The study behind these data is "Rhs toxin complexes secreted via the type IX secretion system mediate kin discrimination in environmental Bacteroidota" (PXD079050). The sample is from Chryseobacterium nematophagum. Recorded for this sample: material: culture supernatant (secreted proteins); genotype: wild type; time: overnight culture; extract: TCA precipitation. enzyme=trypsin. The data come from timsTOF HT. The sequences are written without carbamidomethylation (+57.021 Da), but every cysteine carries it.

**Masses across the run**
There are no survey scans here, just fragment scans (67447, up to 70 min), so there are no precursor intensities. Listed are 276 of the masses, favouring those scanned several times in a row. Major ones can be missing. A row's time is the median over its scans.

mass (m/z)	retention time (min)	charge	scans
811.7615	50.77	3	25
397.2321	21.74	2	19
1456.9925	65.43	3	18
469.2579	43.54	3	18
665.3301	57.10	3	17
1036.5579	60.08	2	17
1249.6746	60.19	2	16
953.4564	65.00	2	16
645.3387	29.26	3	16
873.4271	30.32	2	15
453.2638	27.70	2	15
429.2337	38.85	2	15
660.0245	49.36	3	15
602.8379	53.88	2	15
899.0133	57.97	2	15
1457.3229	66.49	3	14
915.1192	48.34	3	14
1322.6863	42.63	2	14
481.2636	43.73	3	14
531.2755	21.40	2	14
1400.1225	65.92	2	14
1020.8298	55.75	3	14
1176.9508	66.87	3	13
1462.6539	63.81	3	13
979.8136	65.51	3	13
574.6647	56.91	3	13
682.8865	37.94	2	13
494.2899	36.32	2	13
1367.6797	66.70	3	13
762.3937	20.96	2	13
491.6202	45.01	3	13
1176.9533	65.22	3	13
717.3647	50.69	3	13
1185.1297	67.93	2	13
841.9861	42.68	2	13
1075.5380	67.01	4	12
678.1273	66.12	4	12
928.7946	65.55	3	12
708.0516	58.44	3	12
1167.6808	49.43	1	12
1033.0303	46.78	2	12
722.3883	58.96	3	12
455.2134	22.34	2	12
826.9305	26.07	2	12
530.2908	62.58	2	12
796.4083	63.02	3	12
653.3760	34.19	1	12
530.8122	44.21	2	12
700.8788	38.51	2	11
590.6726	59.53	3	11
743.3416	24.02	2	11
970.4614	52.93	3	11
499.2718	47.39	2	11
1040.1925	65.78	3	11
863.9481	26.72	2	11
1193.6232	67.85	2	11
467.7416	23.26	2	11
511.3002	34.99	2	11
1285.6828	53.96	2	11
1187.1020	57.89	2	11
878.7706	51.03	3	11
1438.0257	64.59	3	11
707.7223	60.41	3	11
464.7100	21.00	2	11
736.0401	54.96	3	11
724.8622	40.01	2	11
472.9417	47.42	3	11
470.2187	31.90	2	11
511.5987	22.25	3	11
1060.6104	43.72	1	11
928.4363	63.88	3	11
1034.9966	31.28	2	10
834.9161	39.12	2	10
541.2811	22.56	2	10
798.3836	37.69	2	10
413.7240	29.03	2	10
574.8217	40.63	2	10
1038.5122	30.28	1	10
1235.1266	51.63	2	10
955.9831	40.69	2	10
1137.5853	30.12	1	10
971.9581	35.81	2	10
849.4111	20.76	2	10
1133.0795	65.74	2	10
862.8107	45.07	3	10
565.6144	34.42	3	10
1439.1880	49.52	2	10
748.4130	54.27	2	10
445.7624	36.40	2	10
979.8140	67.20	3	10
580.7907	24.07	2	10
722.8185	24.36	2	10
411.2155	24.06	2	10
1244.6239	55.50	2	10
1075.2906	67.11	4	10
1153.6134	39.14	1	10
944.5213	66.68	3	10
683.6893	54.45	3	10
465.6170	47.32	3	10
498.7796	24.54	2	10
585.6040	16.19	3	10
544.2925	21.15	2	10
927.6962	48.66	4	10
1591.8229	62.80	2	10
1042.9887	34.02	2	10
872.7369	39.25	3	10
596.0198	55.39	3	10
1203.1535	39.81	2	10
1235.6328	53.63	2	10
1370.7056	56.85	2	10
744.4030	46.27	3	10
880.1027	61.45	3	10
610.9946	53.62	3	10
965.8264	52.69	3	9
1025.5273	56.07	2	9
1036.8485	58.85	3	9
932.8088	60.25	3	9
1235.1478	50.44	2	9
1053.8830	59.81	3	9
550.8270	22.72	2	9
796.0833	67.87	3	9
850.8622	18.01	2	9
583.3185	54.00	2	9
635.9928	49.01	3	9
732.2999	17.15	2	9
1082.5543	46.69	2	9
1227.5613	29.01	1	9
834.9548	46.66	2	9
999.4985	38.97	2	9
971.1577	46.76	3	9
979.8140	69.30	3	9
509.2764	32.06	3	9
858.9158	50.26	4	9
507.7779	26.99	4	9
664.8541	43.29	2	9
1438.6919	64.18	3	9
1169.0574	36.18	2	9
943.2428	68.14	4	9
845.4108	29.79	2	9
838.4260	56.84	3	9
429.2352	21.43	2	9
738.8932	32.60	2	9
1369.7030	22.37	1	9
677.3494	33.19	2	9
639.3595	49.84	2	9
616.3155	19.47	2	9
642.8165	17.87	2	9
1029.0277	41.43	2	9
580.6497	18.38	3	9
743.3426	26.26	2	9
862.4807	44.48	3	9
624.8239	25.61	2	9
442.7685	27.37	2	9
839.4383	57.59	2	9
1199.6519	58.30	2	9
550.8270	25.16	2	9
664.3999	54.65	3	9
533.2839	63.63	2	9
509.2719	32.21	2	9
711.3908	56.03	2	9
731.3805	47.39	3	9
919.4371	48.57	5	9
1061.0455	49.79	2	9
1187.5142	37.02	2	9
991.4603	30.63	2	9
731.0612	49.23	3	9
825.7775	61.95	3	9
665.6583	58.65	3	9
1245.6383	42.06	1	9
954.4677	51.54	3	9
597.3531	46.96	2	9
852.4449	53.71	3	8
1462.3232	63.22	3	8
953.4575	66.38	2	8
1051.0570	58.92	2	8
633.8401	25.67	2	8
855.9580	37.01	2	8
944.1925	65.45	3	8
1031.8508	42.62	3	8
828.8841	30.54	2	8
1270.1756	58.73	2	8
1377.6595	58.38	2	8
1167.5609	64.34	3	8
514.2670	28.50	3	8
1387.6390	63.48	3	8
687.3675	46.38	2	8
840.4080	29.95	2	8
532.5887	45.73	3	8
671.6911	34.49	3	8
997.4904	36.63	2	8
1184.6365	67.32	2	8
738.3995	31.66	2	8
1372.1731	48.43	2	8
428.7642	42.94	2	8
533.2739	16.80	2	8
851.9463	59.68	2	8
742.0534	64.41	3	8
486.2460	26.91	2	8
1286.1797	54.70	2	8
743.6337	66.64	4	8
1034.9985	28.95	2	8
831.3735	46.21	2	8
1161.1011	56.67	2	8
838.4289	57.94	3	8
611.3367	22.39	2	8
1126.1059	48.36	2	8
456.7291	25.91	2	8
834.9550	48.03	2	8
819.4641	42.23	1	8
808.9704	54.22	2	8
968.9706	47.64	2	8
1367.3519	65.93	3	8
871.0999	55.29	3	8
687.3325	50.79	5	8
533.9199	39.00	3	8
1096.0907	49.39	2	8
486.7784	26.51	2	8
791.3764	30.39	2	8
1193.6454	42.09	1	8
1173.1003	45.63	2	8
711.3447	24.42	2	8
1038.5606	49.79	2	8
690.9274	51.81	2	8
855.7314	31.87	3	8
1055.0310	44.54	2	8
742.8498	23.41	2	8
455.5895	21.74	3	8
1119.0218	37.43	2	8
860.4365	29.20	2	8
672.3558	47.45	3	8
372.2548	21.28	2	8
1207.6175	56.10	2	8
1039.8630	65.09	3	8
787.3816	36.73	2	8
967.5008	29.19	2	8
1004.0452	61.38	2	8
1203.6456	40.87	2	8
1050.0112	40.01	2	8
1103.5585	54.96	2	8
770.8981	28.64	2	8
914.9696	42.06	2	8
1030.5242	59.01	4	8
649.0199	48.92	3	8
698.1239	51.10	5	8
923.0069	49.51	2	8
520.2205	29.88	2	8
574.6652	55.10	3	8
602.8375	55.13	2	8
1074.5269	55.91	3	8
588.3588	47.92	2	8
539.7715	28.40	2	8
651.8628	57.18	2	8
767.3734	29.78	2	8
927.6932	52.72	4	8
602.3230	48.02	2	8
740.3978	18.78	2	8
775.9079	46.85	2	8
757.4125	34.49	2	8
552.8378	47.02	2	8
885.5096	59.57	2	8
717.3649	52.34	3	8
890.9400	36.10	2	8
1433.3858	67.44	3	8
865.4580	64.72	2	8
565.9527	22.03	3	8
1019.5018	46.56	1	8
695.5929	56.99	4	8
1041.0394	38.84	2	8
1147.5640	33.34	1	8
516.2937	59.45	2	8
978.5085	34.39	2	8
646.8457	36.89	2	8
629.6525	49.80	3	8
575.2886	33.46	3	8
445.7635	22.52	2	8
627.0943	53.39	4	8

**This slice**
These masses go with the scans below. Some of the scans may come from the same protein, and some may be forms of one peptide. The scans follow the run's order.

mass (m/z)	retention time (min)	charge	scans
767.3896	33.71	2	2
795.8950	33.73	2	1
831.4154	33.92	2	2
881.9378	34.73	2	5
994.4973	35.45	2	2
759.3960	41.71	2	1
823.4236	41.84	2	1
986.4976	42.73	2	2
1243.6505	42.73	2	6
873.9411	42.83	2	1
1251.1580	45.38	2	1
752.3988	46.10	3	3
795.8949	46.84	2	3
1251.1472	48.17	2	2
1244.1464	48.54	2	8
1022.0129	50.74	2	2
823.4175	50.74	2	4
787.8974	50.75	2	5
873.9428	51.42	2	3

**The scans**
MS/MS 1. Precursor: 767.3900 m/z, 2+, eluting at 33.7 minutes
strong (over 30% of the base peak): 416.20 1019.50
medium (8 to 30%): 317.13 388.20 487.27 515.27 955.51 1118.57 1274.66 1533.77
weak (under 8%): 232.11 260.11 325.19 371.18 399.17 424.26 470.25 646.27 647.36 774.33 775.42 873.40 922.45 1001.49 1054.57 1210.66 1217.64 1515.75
Peak assignments: 1019.50 [y8] | 416.20 [b4] | 1118.57 [y9] | 955.51 [y8-CH4SO] | 317.13 [b3] | 515.27 [b5] | 1274.66 [y11] | 388.20 [a4] | 1533.77 [p] | 487.27 [a5] | 260.11 [b2] | 1054.57 [y9-CH4SO] | 232.11 [a2] | 774.33 [int PM(+15.99)QCLQ] | 1210.66 [y11-CH4SO] | 647.36 [y5] | 775.42 [y6] | 1217.64 [y10] | 922.45 [y7] | 646.27 [int PM(+15.99)QCL]
Match: CVGVVPM(+15.99)QCLQVK
Confidence: firm
Other possibilities: nothing close
Protein: DUF4377 domain-containing protein (D1632_09285, A0A3M7LDV6)

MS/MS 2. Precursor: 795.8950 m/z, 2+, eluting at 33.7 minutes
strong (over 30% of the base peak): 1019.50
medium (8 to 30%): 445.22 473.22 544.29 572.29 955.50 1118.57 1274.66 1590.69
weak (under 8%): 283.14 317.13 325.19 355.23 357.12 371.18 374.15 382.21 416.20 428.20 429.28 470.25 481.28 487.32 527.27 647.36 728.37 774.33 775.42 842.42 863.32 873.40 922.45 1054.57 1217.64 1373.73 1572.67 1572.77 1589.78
Compared with scan 1, the neutral mass is about 57.01 Da heavier. Shared peaks include that scan's y5, y6, y7, y8, y9, y10 and y11. Moved by the same mass: that scan's b4 to 473.22 (b5 here), b5 to 572.29 (b6 here).
Peak assignments: 1019.50 [y8] | 1118.57 [y9] | 473.22 [b5] | 572.29 [b6] | 955.50 [y8-CH4SO] | 544.29 [a6] | 445.22 [a5] | 1274.66 [y11] | 374.15 [b4] | 1373.73 [y12] | 317.13 [b3] | 1054.57 [y9-CH4SO] | 1217.64 [y10] | 774.33 [int PM(+15.99)QCLQ] | 355.23 [int VGVV] | 775.42 [y6] | 647.36 [y5] | 922.45 [y7] | 487.32 [y4] | 416.20 [int CVGV]
Match: GCVGVVPM(+15.99)QCLQVK
Confidence: firm
Other possibilities: nothing close
Protein: DUF4377 domain-containing protein (D1632_09285, A0A3M7LDV6)

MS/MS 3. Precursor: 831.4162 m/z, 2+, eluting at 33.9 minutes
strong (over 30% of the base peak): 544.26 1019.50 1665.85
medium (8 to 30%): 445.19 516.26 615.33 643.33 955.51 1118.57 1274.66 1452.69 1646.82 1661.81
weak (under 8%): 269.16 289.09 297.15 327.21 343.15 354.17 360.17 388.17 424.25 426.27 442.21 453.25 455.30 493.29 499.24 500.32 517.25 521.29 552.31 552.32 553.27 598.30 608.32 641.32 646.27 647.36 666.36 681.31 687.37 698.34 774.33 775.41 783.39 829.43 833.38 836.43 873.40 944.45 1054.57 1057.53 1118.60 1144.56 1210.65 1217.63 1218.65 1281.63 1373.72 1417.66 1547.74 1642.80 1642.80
Against scan 2, the neutral mass is about 71.04 Da heavier. The peaks in common include scan 2's y5, y6, y8, y9, y10, y11 and y12. Shifted by that mass: scan 2's b3 to 388.17 (b4 here), b4 to 445.19 (b5 here), b5 to 544.26 (b6 here), b6 to 643.33 (b7 here).
Peak assignments: 1019.50 [y8] | 544.26 [b6] | 643.33 [b7] | 1118.57 [y9] | 1661.81 [p] | 1274.66 [y11] | 615.33 [a7] | 445.19 [b5] | 955.51 [y8-CH4SO] | 516.26 [a6] | 289.09 [b3] | 774.33 [int PM(+15.99)QCLQ] | 1373.72 [y12] | 388.17 [b4] | 687.37 [y12^2+] | 646.27 [int PM(+15.99)QCL] | 775.41 [y6] | 1218.65 [y10 13C] | 360.17 [a4] | 1054.57 [y9-CH4SO] | 1217.63 [y10] | 647.36 [y5]
Match: AGCVGVVPM(+15.99)QCLQVK
Confidence: firm
Other possibilities: nothing close
Protein: DUF4377 domain-containing protein (D1632_09285, A0A3M7LDV6)

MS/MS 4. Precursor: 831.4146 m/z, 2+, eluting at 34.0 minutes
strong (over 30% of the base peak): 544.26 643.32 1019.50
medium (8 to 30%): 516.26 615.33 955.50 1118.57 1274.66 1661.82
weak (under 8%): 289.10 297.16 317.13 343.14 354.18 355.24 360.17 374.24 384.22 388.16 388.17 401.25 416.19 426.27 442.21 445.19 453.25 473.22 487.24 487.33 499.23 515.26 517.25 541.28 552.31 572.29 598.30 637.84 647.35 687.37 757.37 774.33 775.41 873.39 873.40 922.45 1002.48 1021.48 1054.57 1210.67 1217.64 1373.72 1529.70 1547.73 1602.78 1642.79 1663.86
Same precursor as scan 3 and at about the same time. The peaks in common include that scan's y5, y6, y8, y9, y10, y11, y12 and y12^2+.
Peak assignments: 1019.50 [y8] | 544.26 [b6] | 643.32 [b7] | 1118.57 [y9] | 1274.66 [y11] | 1661.82 [p] | 615.33 [a7] | 955.50 [y8-CH4SO] | 516.26 [a6] | 445.19 [b5] | 289.10 [b3] | 1054.57 [y9-CH4SO] | 1217.64 [y10] | 360.17 [a4] | 775.41 [y6] | 1210.67 [y11-CH4SO] | 774.33 [int PM(+15.99)QCLQ] | 647.35 [y5] | 687.37 [y12^2+] | 388.16 [b4] | 374.24 [y3] | 922.45 [y7] | 487.33 [y4] | 1373.72 [y12] | 317.13 [int GCV] | 1002.48 [y8-NH3] | 355.24 [int VGVV]
Match: AGCVGVVPM(+15.99)QCLQVK
Confidence: firm
Other possibilities: nothing close
Protein: DUF4377 domain-containing protein (D1632_09285, A0A3M7LDV6)

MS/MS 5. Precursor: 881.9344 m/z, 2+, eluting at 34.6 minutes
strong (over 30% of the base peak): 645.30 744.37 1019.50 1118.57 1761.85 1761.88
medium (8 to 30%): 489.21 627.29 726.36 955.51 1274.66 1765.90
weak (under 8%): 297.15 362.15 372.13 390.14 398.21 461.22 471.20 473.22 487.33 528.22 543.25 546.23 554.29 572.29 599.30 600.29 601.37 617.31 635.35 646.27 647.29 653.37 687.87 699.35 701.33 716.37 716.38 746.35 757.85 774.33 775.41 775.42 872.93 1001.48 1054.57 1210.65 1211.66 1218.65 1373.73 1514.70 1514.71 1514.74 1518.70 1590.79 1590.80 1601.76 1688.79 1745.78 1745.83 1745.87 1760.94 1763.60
Compared with scan 3, this peptide measures about 101.04 Da heavier. Recurring here: that scan's y6, y8, y9, y11 and y12. Shifted by that mass: scan 3's b4 to 489.21 (b5 here), b5 to 546.23 (b6 here), b6 to 645.30 (b7 here), b7 to 744.37 (b8 here).
Peak assignments: 1019.50 [y8] | 744.37 [b8] | 645.30 [b7] | 1118.57 [y9] | 1274.66 [y11] | 726.36 [b8-H2O] | 627.29 [b7-H2O] | 489.21 [b5] | 955.51 [y8-CH4SO] | 390.14 [b4] | 1054.57 [y9-CH4SO] | 471.20 [b5-H2O] | 872.93 [p-H2O^2+] | 546.23 [b6] | 1373.73 [y12] | 1590.79 [y14] | 617.31 [a7] | 716.38 [a8] | 774.33 [int PM(+15.99)QCLQ] | 528.22 [b6-H2O] | 362.15 [a4] | 646.27 [int PM(+15.99)QCL] | 487.33 [y4] | 461.22 [a5] | 775.41 [y6] | 372.13 [b4-H2O]
Match: TAGCVGVVPM(+15.99)QCLQVK
Confidence: firm
Other possibilities: nothing close
Protein: DUF4377 domain-containing protein (D1632_09285, A0A3M7LDV6)

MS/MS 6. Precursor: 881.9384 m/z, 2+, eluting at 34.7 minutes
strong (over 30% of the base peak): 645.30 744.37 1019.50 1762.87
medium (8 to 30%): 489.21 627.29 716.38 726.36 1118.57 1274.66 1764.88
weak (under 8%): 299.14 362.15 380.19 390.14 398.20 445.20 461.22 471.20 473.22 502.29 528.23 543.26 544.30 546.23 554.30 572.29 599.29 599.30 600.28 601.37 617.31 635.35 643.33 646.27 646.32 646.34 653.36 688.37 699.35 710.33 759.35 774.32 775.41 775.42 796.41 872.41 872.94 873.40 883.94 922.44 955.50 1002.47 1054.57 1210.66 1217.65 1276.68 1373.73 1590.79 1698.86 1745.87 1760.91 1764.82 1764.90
Same precursor as scan 5 and at about the same time. Shared peaks include scan 5's b7, b8, y6, y8, y9, y11, y12 and y14.
Peak assignments: 1019.50 [y8] | 1762.87 [p] | 744.37 [b8] | 645.30 [b7] | 1274.66 [y11] | 1118.57 [y9] | 726.36 [b8-H2O] | 627.29 [b7-H2O] | 716.38 [a8] | 489.21 [b5] | 617.31 [a7] | 955.50 [y8-CH4SO] | 390.14 [b4] | 528.23 [b6-H2O] | 546.23 [b6] | 1590.79 [y14] | 1217.65 [y10] | 461.22 [a5] | 362.15 [a4] | 922.44 [y7] | 471.20 [b5-H2O] | 1373.73 [y12] | 1054.57 [y9-CH4SO] | 1210.66 [y11-CH4SO] | 775.41 [y6] | 646.27 [int PM(+15.99)QCL] | 872.94 [p-H2O^2+] | 1002.47 [y8-NH3] | 774.32 [int PM(+15.99)QCLQ]
Match: TAGCVGVVPM(+15.99)QCLQVK
Confidence: firm
Other possibilities: nothing close
Protein: DUF4377 domain-containing protein (D1632_09285, A0A3M7LDV6)

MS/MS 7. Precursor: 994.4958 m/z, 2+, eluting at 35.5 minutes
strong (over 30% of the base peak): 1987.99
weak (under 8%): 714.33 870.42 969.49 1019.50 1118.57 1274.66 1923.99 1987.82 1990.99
Relative to scan 6, the neutral mass is about 225.11 Da heavier. The peaks in common include scan 6's y8, y9 and y11. Shifted by that mass: scan 6's b5 to 714.33 (b7 here), b7 to 870.42 (b9 here), b8 to 969.49 (b10 here).
Peak assignments: 1987.99 [p] | 1019.50 [y8] | 969.49 [b10] | 870.42 [b9] | 1118.57 [y9] | 714.33 [b7] | 1274.66 [y11]
Match: PQTAGCVGVVPM(+15.99)QCLQVK
Confidence: tentative
Other possibilities: nothing close
Protein: DUF4377 domain-containing protein (D1632_09285, A0A3M7LDV6), if the peptide is right

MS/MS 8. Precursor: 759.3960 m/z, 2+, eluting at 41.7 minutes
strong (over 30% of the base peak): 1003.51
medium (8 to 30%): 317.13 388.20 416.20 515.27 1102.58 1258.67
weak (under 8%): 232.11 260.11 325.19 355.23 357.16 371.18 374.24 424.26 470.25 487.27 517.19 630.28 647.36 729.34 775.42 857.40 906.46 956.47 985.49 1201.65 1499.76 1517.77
Against scan 1, this peptide measures about 15.99 Da lighter. Recurring here: scan 1's b2, b3, b4, b5, y5 and y6. Moved by the same mass: that scan's y7 to 906.46, y8 to 1003.51, y9 to 1102.58, y10 to 1201.65, y11 to 1258.67.
Peak assignments: 1003.51 [y8] | 1102.58 [y9] | 416.20 [b4] | 317.13 [b3] | 1258.67 [y11] | 388.20 [a4] | 515.27 [b5] | 487.27 [a5] | 260.11 [b2] | 232.11 [a2] | 647.36 [y5] | 1517.77 [p] | 1201.65 [y10] | 906.46 [y7] | 775.42 [y6] | 630.28 [int PMQCL] | 517.19 [int PMQC] | 355.23 [int VGVV] | 357.16 [int PMQ] | 374.24 [y3]
Match: CVGVVPMQCLQVK
Confidence: good
Other possibilities: nothing close
Protein: DUF4377 domain-containing protein (D1632_09285, A0A3M7LDV6)

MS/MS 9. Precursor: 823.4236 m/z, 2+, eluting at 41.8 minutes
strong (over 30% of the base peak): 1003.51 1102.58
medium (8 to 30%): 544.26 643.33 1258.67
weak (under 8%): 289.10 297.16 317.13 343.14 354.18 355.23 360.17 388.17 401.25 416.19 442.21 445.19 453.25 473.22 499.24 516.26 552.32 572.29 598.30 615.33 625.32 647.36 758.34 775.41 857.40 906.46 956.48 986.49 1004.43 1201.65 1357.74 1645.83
Against scan 4, the neutral mass is about 15.98 Da lighter. Shared peaks include that scan's b3, b4, b5, b6, b7, y5 and y6. Shifted by that mass: scan 4's y7 to 906.46, y8 to 1003.51, y9 to 1102.58, y10 to 1201.65, y11 to 1258.67.
Peak assignments: 1003.51 [y8] | 1102.58 [y9] | 1258.67 [y11] | 544.26 [b6] | 643.33 [b7] | 516.26 [a6] | 615.33 [a7] | 1201.65 [y10] | 445.19 [b5] | 289.10 [b3] | 1357.74 [y12] | 1645.83 [p] | 388.17 [b4] | 758.34 [int PMQCLQ] | 647.36 [y5] | 360.17 [a4] | 775.41 [y6] | 906.46 [y7] | 317.13 [int GCV] | 625.32 [b7-H2O] | 986.49 [y8-NH3]
Match: AGCVGVVPMQCLQVK
Confidence: firm
Other possibilities: nothing close
Protein: DUF4377 domain-containing protein (D1632_09285, A0A3M7LDV6)

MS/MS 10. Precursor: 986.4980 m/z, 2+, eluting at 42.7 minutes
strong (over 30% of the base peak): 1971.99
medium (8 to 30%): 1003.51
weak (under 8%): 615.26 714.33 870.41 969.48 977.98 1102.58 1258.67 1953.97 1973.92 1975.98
Relative to scan 9, the neutral mass is about 326.15 Da heavier. Recurring here: that scan's y8, y9 and y11. Shifted by that mass: scan 9's b3 to 615.26 (b6 here), b4 to 714.33 (b7 here), b6 to 870.41 (b9 here), b7 to 969.48 (b10 here).
Peak assignments: 1971.99 [p] | 1003.51 [y8] | 969.48 [b10] | 714.33 [b7] | 870.41 [b9] | 1258.67 [y11] | 977.98 [p-NH3^2+] | 1102.58 [y9] | 615.26 [b6]
Match: PQTAGCVGVVPMQCLQVK
Confidence: tentative
Other possibilities: nothing close
Protein: DUF4377 domain-containing protein (D1632_09285, A0A3M7LDV6), if the peptide is right

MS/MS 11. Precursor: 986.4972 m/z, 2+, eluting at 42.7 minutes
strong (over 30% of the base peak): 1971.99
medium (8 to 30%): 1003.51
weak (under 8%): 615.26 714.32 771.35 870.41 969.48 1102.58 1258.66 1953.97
Compared with scan 9, the neutral mass is about 326.15 Da heavier. The peaks in common include that scan's y8, y9 and y11. Shifted by that mass: that scan's b3 to 615.26 (b6 here), b4 to 714.32 (b7 here), b5 to 771.35 (b8 here), b6 to 870.41 (b9 here), b7 to 969.48 (b10 here).
Peak assignments: 1971.99 [p] | 1003.51 [y8] | 969.48 [b10] | 870.41 [b9] | 1258.66 [y11] | 714.32 [b7] | 1102.58 [y9] | 615.26 [b6] | 771.35 [b8]
Match: PQTAGCVGVVPMQCLQVK
Confidence: good
Other possibilities: nothing close
Protein: DUF4377 domain-containing protein (D1632_09285, A0A3M7LDV6)

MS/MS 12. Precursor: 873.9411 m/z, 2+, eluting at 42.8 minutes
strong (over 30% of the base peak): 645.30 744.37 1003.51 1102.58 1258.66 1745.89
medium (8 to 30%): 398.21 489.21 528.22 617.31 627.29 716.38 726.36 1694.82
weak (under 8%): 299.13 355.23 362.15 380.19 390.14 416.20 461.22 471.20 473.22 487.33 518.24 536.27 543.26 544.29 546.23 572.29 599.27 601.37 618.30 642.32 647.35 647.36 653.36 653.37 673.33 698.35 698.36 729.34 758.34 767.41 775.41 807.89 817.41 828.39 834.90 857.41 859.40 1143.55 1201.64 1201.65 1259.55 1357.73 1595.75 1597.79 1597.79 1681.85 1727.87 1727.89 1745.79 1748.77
Compared with scan 5, the neutral mass is about 15.99 Da lighter. Shared peaks include scan 5's b4, b5, b6, b7, b8, y4 and y6. Moved by the same mass: scan 5's y8 to 1003.51, y9 to 1102.58, y11 to 1258.66, y12 to 1357.73.
Peak assignments: 1003.51 [y8] | 645.30 [b7] | 1258.66 [y11] | 1102.58 [y9] | 744.37 [b8] | 726.36 [b8-H2O] | 627.29 [b7-H2O] | 489.21 [b5] | 528.22 [b6-H2O] | 758.34 [int PMQCLQ] | 1357.73 [y12] | 461.22 [a5] | 546.23 [b6] | 390.14 [b4] | 471.20 [b5-H2O] | 362.15 [a4] | 775.41 [y6] | 647.36 [y5] | 1201.64 [y10] | 355.23 [int VGVV] | 518.24 [a6] | 487.33 [y4]
Match: TAGCVGVVPMQCLQVK
Confidence: firm
Other possibilities: nothing close
Protein: DUF4377 domain-containing protein (D1632_09285, A0A3M7LDV6)

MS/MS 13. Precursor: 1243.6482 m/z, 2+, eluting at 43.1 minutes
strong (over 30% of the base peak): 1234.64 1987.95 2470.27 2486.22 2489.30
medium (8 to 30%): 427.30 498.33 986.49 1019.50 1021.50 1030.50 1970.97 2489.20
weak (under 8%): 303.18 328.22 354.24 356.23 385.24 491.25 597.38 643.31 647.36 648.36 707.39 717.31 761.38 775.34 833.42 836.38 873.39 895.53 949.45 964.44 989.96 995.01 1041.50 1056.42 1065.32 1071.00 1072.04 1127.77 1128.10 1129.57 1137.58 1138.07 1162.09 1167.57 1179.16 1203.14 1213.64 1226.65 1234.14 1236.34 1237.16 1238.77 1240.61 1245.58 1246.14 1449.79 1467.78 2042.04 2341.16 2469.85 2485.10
Peak assignments: 1234.64 [p-NH3^2+] | 498.33 [b5] | 1021.50 [y19-NH3^2+] | 1019.50 [y8] | 427.30 [b4] | 328.22 [b3] | 1234.14 [p-H2O^2+] | 895.53 [b9] | 647.36 [y5] | 356.23 [y3-H2O] | 1449.79 [b15-NH3]
Match: TLIVAPQTAGCVGVVPM(+15.99)QCLQVK as its M+1 isotope
Confidence: speculative
Other possibilities: nothing close
Protein: DUF4377 domain-containing protein (D1632_09285, A0A3M7LDV6), if the peptide is right

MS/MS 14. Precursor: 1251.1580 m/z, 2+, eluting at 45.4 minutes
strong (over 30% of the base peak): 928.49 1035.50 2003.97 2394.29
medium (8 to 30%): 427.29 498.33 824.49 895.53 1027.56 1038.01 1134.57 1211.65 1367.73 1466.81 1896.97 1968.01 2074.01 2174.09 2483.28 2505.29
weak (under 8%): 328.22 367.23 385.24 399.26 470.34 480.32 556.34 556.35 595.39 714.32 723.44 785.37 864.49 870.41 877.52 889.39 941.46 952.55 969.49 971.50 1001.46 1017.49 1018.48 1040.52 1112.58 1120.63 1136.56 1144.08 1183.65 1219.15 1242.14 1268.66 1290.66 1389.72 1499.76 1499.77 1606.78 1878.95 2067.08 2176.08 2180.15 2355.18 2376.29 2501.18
Peak assignments: 1035.50 [y8] | 2003.97 [y18] | 1466.81 [b15] | 498.33 [b5] | 895.53 [b9] | 1211.65 [b12] | 427.29 [b4] | 1367.73 [b14] | 1038.01 [y19^2+] | 1134.57 [y9] | 2174.09 [y20] | 824.49 [b8] | 1112.58 [b11] | 1242.14 [p-H2O^2+] | 1183.65 [a12] | 328.22 [b3] | 2355.18 [b22] | 470.34 [a5] | 723.44 [b7] | 877.52 [b9-H2O] | 1290.66 [y11] | 480.32 [b5-H2O] | 952.55 [b10] | 1389.72 [y12] | 1606.78 [y14] | 1268.66 [b13] | 971.50 [y8-CH4SO] | 595.39 [b6] | 1219.15 [p-CH4SO^2+] | 1144.08 [y21^2+]
Match: TLIVAPQTAGCVGVVP(+15.99)M(+15.99)QCLQVK
Confidence: tentative
Other possibilities: nothing close
Protein: DUF4377 domain-containing protein (D1632_09285, A0A3M7LDV6), if the peptide is right

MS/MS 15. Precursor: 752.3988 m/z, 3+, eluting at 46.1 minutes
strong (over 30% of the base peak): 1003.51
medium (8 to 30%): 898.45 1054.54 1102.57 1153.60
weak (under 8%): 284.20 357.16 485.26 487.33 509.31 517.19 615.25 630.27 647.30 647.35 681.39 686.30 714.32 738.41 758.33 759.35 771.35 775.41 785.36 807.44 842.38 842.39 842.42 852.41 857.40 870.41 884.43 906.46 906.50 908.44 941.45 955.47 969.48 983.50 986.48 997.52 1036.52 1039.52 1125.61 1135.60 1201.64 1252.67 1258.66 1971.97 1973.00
Against scan 11, this peptide measures about 283.19 Da heavier. Shared peaks include that scan's y8, y9 and y11. Moved by the same mass: that scan's b6 to 898.45 (b9 here), b7 to 997.52 (b10 here), b8 to 1054.54 (b11 here), b9 to 1153.60 (b12 here), b10 to 1252.67 (b13 here).
Peak assignments: 1003.51 [y8] | 1054.54 [b11] | 1102.57 [y9] | 898.45 [b9] | 1153.60 [b12] | 997.52 [b10] | 775.41 [y6] | 906.46 [y7] | 758.33 [int PMQCLQ] | 681.39 [b7] | 647.35 [y5] | 630.27 [int PMQCL] | 615.25 [int PQTAGC] | 1252.67 [b13] | 738.41 [b8] | 1258.66 [y11] | 1036.52 [b11-H2O] | 1125.61 [a12] | 509.31 [b5] | 1971.97 [y18] | 986.48 [y18^2+] | 517.19 [int PMQC] | 284.20 [b3] | 487.33 [y4] | 357.16 [int PMQ] | 1201.64 [y10] | 1135.60 [b12-H2O]
Match: IVAPQTAGCVGVVPMQCLQVK
Confidence: firm
Other possibilities: nothing close
Protein: DUF4377 domain-containing protein (D1632_09285, A0A3M7LDV6)

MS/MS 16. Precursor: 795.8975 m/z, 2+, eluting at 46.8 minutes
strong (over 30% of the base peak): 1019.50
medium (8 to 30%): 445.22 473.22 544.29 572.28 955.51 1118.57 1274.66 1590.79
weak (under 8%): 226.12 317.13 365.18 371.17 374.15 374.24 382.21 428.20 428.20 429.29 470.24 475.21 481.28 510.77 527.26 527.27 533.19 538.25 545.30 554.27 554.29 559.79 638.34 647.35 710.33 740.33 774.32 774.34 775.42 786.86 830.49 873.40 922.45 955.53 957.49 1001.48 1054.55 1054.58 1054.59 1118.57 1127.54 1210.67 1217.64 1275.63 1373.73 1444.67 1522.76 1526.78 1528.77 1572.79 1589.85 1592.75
Same precursor as scan 2, but 13 min later. Shared peaks include scan 2's y5, y6, y7, y8, y9, y10, y11 and y12.
Peak assignments: 1019.50 [y8] | 473.22 [b5] | 572.28 [b6] | 1118.57 [y9] | 544.29 [a6] | 1590.79 [p] | 445.22 [a5] | 955.51 [y8-CH4SO] | 1274.66 [y11] | 1373.73 [y12] | 374.15 [b4] | 1217.64 [y10] | 317.13 [b3] | 559.79 [y9^2+] | 775.42 [y6] | 647.35 [y5] | 374.24 [y3] | 922.45 [y7] | 533.19 [int PM(+15.99)QC] | 1210.67 [y11-CH4SO] | 1054.58 [y9-CH4SO] | 554.27 [b6-H2O] | 1444.67 [b13]
Match: GCVGVVPM(+15.99)QCLQVK
Confidence: firm
Other possibilities: nothing close
Protein: DUF4377 domain-containing protein (D1632_09285, A0A3M7LDV6)

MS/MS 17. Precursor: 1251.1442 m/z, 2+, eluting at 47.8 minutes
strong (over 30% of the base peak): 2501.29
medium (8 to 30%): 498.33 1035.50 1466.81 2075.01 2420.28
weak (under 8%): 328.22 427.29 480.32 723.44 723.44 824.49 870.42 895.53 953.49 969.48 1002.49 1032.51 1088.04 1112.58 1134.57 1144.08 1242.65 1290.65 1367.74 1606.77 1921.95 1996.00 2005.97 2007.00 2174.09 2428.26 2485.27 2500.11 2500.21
Peak assignments: 2501.29 [p] | 1035.50 [y8] | 1466.81 [b15] | 2075.01 [y19] | 498.33 [b5] | 895.53 [b9] | 1002.49 [y18^2+] | 1367.74 [b14] | 1290.65 [y11] | 427.29 [b4] | 1134.57 [y9] | 328.22 [b3] | 2174.09 [y20] | 824.49 [b8] | 480.32 [b5-H2O] | 1242.65 [p-NH3^2+] | 1112.58 [b11] | 723.44 [b7] | 1144.08 [y21^2+] | 1606.77 [y14]
Match: TLIVAPQTAGCVGVVPM(+31.99)QCLQVK
Confidence: good
Other possibilities: nothing close
Protein: DUF4377 domain-containing protein (D1632_09285, A0A3M7LDV6)

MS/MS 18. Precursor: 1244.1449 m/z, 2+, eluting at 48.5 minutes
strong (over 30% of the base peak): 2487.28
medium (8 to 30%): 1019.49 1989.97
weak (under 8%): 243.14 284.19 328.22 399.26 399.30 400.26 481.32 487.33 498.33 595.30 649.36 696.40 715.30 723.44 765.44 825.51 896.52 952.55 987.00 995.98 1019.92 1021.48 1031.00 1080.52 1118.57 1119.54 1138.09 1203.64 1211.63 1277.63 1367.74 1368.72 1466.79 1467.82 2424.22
Peak assignments: 498.33 [b5] | 328.22 [b3] | 1466.79 [b15] | 1119.54 [y9] | 1367.74 [b14] | 952.55 [b10] | 1211.63 [b12] | 723.44 [b7] | 487.33 [y4]
Match: TLIVAPQTAGCVGVVPM(+15.99)Q(+0.98)CLQVK as its M+1 isotope
Confidence: tentative
Other possibilities: TLIVAPQTAGCVGVVPM(+15.99)Q(+0.98)CLQ(+0.98)VK (tentative)
Deamidation and a 13C precursor both add about 1 Da.
Protein: DUF4377 domain-containing protein (D1632_09285, A0A3M7LDV6), if the peptide is right

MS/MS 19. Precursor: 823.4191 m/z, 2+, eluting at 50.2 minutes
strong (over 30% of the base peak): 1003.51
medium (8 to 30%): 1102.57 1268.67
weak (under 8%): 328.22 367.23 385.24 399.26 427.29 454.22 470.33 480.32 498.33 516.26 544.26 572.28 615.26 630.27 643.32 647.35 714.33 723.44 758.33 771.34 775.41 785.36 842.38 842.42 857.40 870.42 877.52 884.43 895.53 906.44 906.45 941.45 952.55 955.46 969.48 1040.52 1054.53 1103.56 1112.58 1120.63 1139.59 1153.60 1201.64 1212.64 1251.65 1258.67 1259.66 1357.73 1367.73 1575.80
The same precursor as scan 9, but 8 min later. Shared peaks include scan 9's y5, y6, y7, y8, y9, y10, y11 and y12.
Peak assignments: 1003.51 [y8] | 1102.57 [y9] | 906.45 [y7] | 775.41 [y6] | 1258.67 [y11] | 758.33 [int PMQCLQ] | 647.35 [y5] | 544.26 [b6] | 643.32 [b7] | 1201.64 [y10] | 516.26 [a6] | 630.27 [int PMQCL] | 1357.73 [y12]
Match: AGCVGVVPMQCLQVK
Confidence: firm
Other possibilities: nothing close
Protein: DUF4377 domain-containing protein (D1632_09285, A0A3M7LDV6)

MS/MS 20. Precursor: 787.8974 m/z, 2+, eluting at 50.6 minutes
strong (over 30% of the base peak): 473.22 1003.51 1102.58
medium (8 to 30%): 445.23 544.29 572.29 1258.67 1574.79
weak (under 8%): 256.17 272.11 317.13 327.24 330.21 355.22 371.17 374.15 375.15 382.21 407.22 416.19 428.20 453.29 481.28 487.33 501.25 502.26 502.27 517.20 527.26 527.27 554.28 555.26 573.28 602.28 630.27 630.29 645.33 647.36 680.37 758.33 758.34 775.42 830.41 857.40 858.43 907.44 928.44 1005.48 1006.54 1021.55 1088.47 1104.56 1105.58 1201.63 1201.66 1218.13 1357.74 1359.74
Relative to scan 2, this peptide measures about 16.00 Da lighter. Recurring here: that scan's b3, b4, b5, b6, y4, y5 and y6. Moved by the same mass: scan 2's y8 to 1003.51, y9 to 1102.58, y10 to 1201.63, y11 to 1258.67, y12 to 1357.74.
Peak assignments: 1003.51 [y8] | 1102.58 [y9] | 473.22 [b5] | 572.29 [b6] | 1258.67 [y11] | 445.23 [y7-NH3^2+] | 1574.79 [p] | 544.29 [a6] | 1357.74 [y12] | 1201.63 [y10] | 775.42 [y6] | 647.36 [y5] | 502.26 [y8^2+] | 374.15 [b4] | 317.13 [b3] | 928.44 [b9] | 630.27 [int PMQCL] | 554.28 [b6-H2O] | 501.25 [int CLQV] | 256.17 [int VGV] | 1088.47 [b10] | 487.33 [y4]
Match: GCVGVVPMQCLQVK
Confidence: firm
Other possibilities: nothing close
Protein: DUF4377 domain-containing protein (D1632_09285, A0A3M7LDV6)

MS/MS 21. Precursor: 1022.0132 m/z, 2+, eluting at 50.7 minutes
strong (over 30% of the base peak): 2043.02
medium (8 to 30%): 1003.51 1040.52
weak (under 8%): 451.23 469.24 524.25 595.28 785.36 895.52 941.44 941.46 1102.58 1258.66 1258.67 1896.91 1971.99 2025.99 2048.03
Relative to scan 11, this peptide measures about 71.03 Da heavier. The peaks in common include scan 11's y8, y9 and y11. Shifted by that mass: that scan's b7 to 785.36 (b8 here), b9 to 941.46 (b10 here), b10 to 1040.52 (b11 here).
Peak assignments: 2043.02 [p] | 1003.51 [y8] | 1040.52 [b11] | 785.36 [b8] | 469.24 [b5] | 941.46 [b10] | 1102.58 [y9] | 1258.67 [y11] | 451.23 [b5-H2O] | 1896.91 [b18] | 1971.99 [y18]
Match: APQTAGCVGVVPMQCLQVK
Confidence: good
Other possibilities: nothing close
Protein: DUF4377 domain-containing protein (D1632_09285, A0A3M7LDV6)

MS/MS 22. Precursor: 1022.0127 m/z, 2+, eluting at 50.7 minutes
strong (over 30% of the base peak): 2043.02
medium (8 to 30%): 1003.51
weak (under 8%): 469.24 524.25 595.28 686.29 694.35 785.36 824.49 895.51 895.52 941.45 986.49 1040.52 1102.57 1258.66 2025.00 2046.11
The same precursor as scan 21 and at about the same time. Shared peaks include scan 21's b5, b8, b10, b11, y8, y9 and y11.
Peak assignments: 2043.02 [p] | 1003.51 [y8] | 1040.52 [b11] | 785.36 [b8] | 941.45 [b10] | 1258.66 [y11] | 686.29 [b7] | 469.24 [b5] | 986.49 [y18^2+] | 1102.57 [y9]
Match: APQTAGCVGVVPMQCLQVK
Confidence: good
Other possibilities: nothing close
Protein: DUF4377 domain-containing protein (D1632_09285, A0A3M7LDV6)

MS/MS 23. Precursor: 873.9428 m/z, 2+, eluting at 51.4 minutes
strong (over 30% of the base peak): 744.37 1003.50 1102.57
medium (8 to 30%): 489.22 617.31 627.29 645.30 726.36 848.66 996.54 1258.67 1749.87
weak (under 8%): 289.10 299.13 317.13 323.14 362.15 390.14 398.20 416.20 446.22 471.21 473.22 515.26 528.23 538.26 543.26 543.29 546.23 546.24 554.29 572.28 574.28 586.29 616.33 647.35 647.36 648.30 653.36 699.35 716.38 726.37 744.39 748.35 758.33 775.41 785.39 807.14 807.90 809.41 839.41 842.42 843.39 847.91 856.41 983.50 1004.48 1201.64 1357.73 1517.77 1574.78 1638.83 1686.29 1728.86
Same precursor as scan 12, but 9 min later. The peaks in common include that scan's b8, y5, y6, y8, y9, y10, y11 and y12.
Peak assignments: 1003.50 [y8] | 1102.57 [y9] | 744.37 [b8] | 645.30 [b7] | 1258.67 [y11] | 489.22 [b5] | 627.29 [b7-H2O] | 617.31 [a7] | 726.36 [b8-H2O] | 1517.77 [y13] | 390.14 [b4] | 716.38 [a8] | 1201.64 [y10] | 758.33 [int PMQCLQ] | 416.20 [int CVGV] | 546.24 [b6] | 528.23 [b6-H2O] | 317.13 [int GCV] | 1357.73 [y12] | 1574.78 [y14] | 362.15 [a4] | 775.41 [y6] | 647.35 [y5]
Match: TAGCVGVVPMQCLQVK
Confidence: firm
Other possibilities: nothing close
Protein: DUF4377 domain-containing protein (D1632_09285, A0A3M7LDV6)

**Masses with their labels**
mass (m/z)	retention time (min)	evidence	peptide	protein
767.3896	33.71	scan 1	CVGVVPM(+15.99)QCLQVK	DUF4377 domain-containing protein (A0A3M7LDV6)
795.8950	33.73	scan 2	GCVGVVPM(+15.99)QCLQVK	DUF4377 domain-containing protein (A0A3M7LDV6)
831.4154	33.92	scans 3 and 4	AGCVGVVPM(+15.99)QCLQVK	DUF4377 domain-containing protein (A0A3M7LDV6)
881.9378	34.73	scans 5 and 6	TAGCVGVVPM(+15.99)QCLQVK	DUF4377 domain-containing protein (A0A3M7LDV6)
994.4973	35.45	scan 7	PQTAGCVGVVPM(+15.99)QCLQVK (uncertain)	DUF4377 domain-containing protein (A0A3M7LDV6), if the peptide is right
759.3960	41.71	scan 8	CVGVVPMQCLQVK	DUF4377 domain-containing protein (A0A3M7LDV6)
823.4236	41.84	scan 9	AGCVGVVPMQCLQVK	DUF4377 domain-containing protein (A0A3M7LDV6)
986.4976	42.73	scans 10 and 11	PQTAGCVGVVPMQCLQVK	DUF4377 domain-containing protein (A0A3M7LDV6)
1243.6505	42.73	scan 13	TLIVAPQTAGCVGVVPM(+15.99)QCLQVK as its M+1 isotope (only a guess)	DUF4377 domain-containing protein (A0A3M7LDV6), if the peptide is right
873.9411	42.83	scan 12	TAGCVGVVPMQCLQVK	DUF4377 domain-containing protein (A0A3M7LDV6)
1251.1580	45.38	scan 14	TLIVAPQTAGCVGVVP(+15.99)M(+15.99)QCLQVK (uncertain)	DUF4377 domain-containing protein (A0A3M7LDV6), if the peptide is right
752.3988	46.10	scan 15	IVAPQTAGCVGVVPMQCLQVK	DUF4377 domain-containing protein (A0A3M7LDV6)
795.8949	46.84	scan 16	GCVGVVPM(+15.99)QCLQVK	DUF4377 domain-containing protein (A0A3M7LDV6)
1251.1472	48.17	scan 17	TLIVAPQTAGCVGVVPM(+31.99)QCLQVK	DUF4377 domain-containing protein (A0A3M7LDV6)
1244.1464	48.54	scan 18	TLIVAPQTAGCVGVVPM(+15.99)Q(+0.98)CLQVK as its M+1 isotope (only a guess)	DUF4377 domain-containing protein (A0A3M7LDV6), if the peptide is right
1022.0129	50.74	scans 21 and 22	APQTAGCVGVVPMQCLQVK	DUF4377 domain-containing protein (A0A3M7LDV6)
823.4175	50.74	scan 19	AGCVGVVPMQCLQVK	DUF4377 domain-containing protein (A0A3M7LDV6)
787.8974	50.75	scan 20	GCVGVVPMQCLQVK	DUF4377 domain-containing protein (A0A3M7LDV6)
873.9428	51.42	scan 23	TAGCVGVVPMQCLQVK	DUF4377 domain-containing protein (A0A3M7LDV6)

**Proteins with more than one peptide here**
- Scans 1, 2, 3, 4, 5, 6, 8, 9, 11, 12, 15, 16, 17, 19, 20, 21, 22 and 23: 8 peptides of DUF4377 domain-containing protein (D1632_09285, A0A3M7LDV6). These scans cover residues 41-63 of its 120 residues. Scans 7, 10, 13, 14 and 18 may belong here too.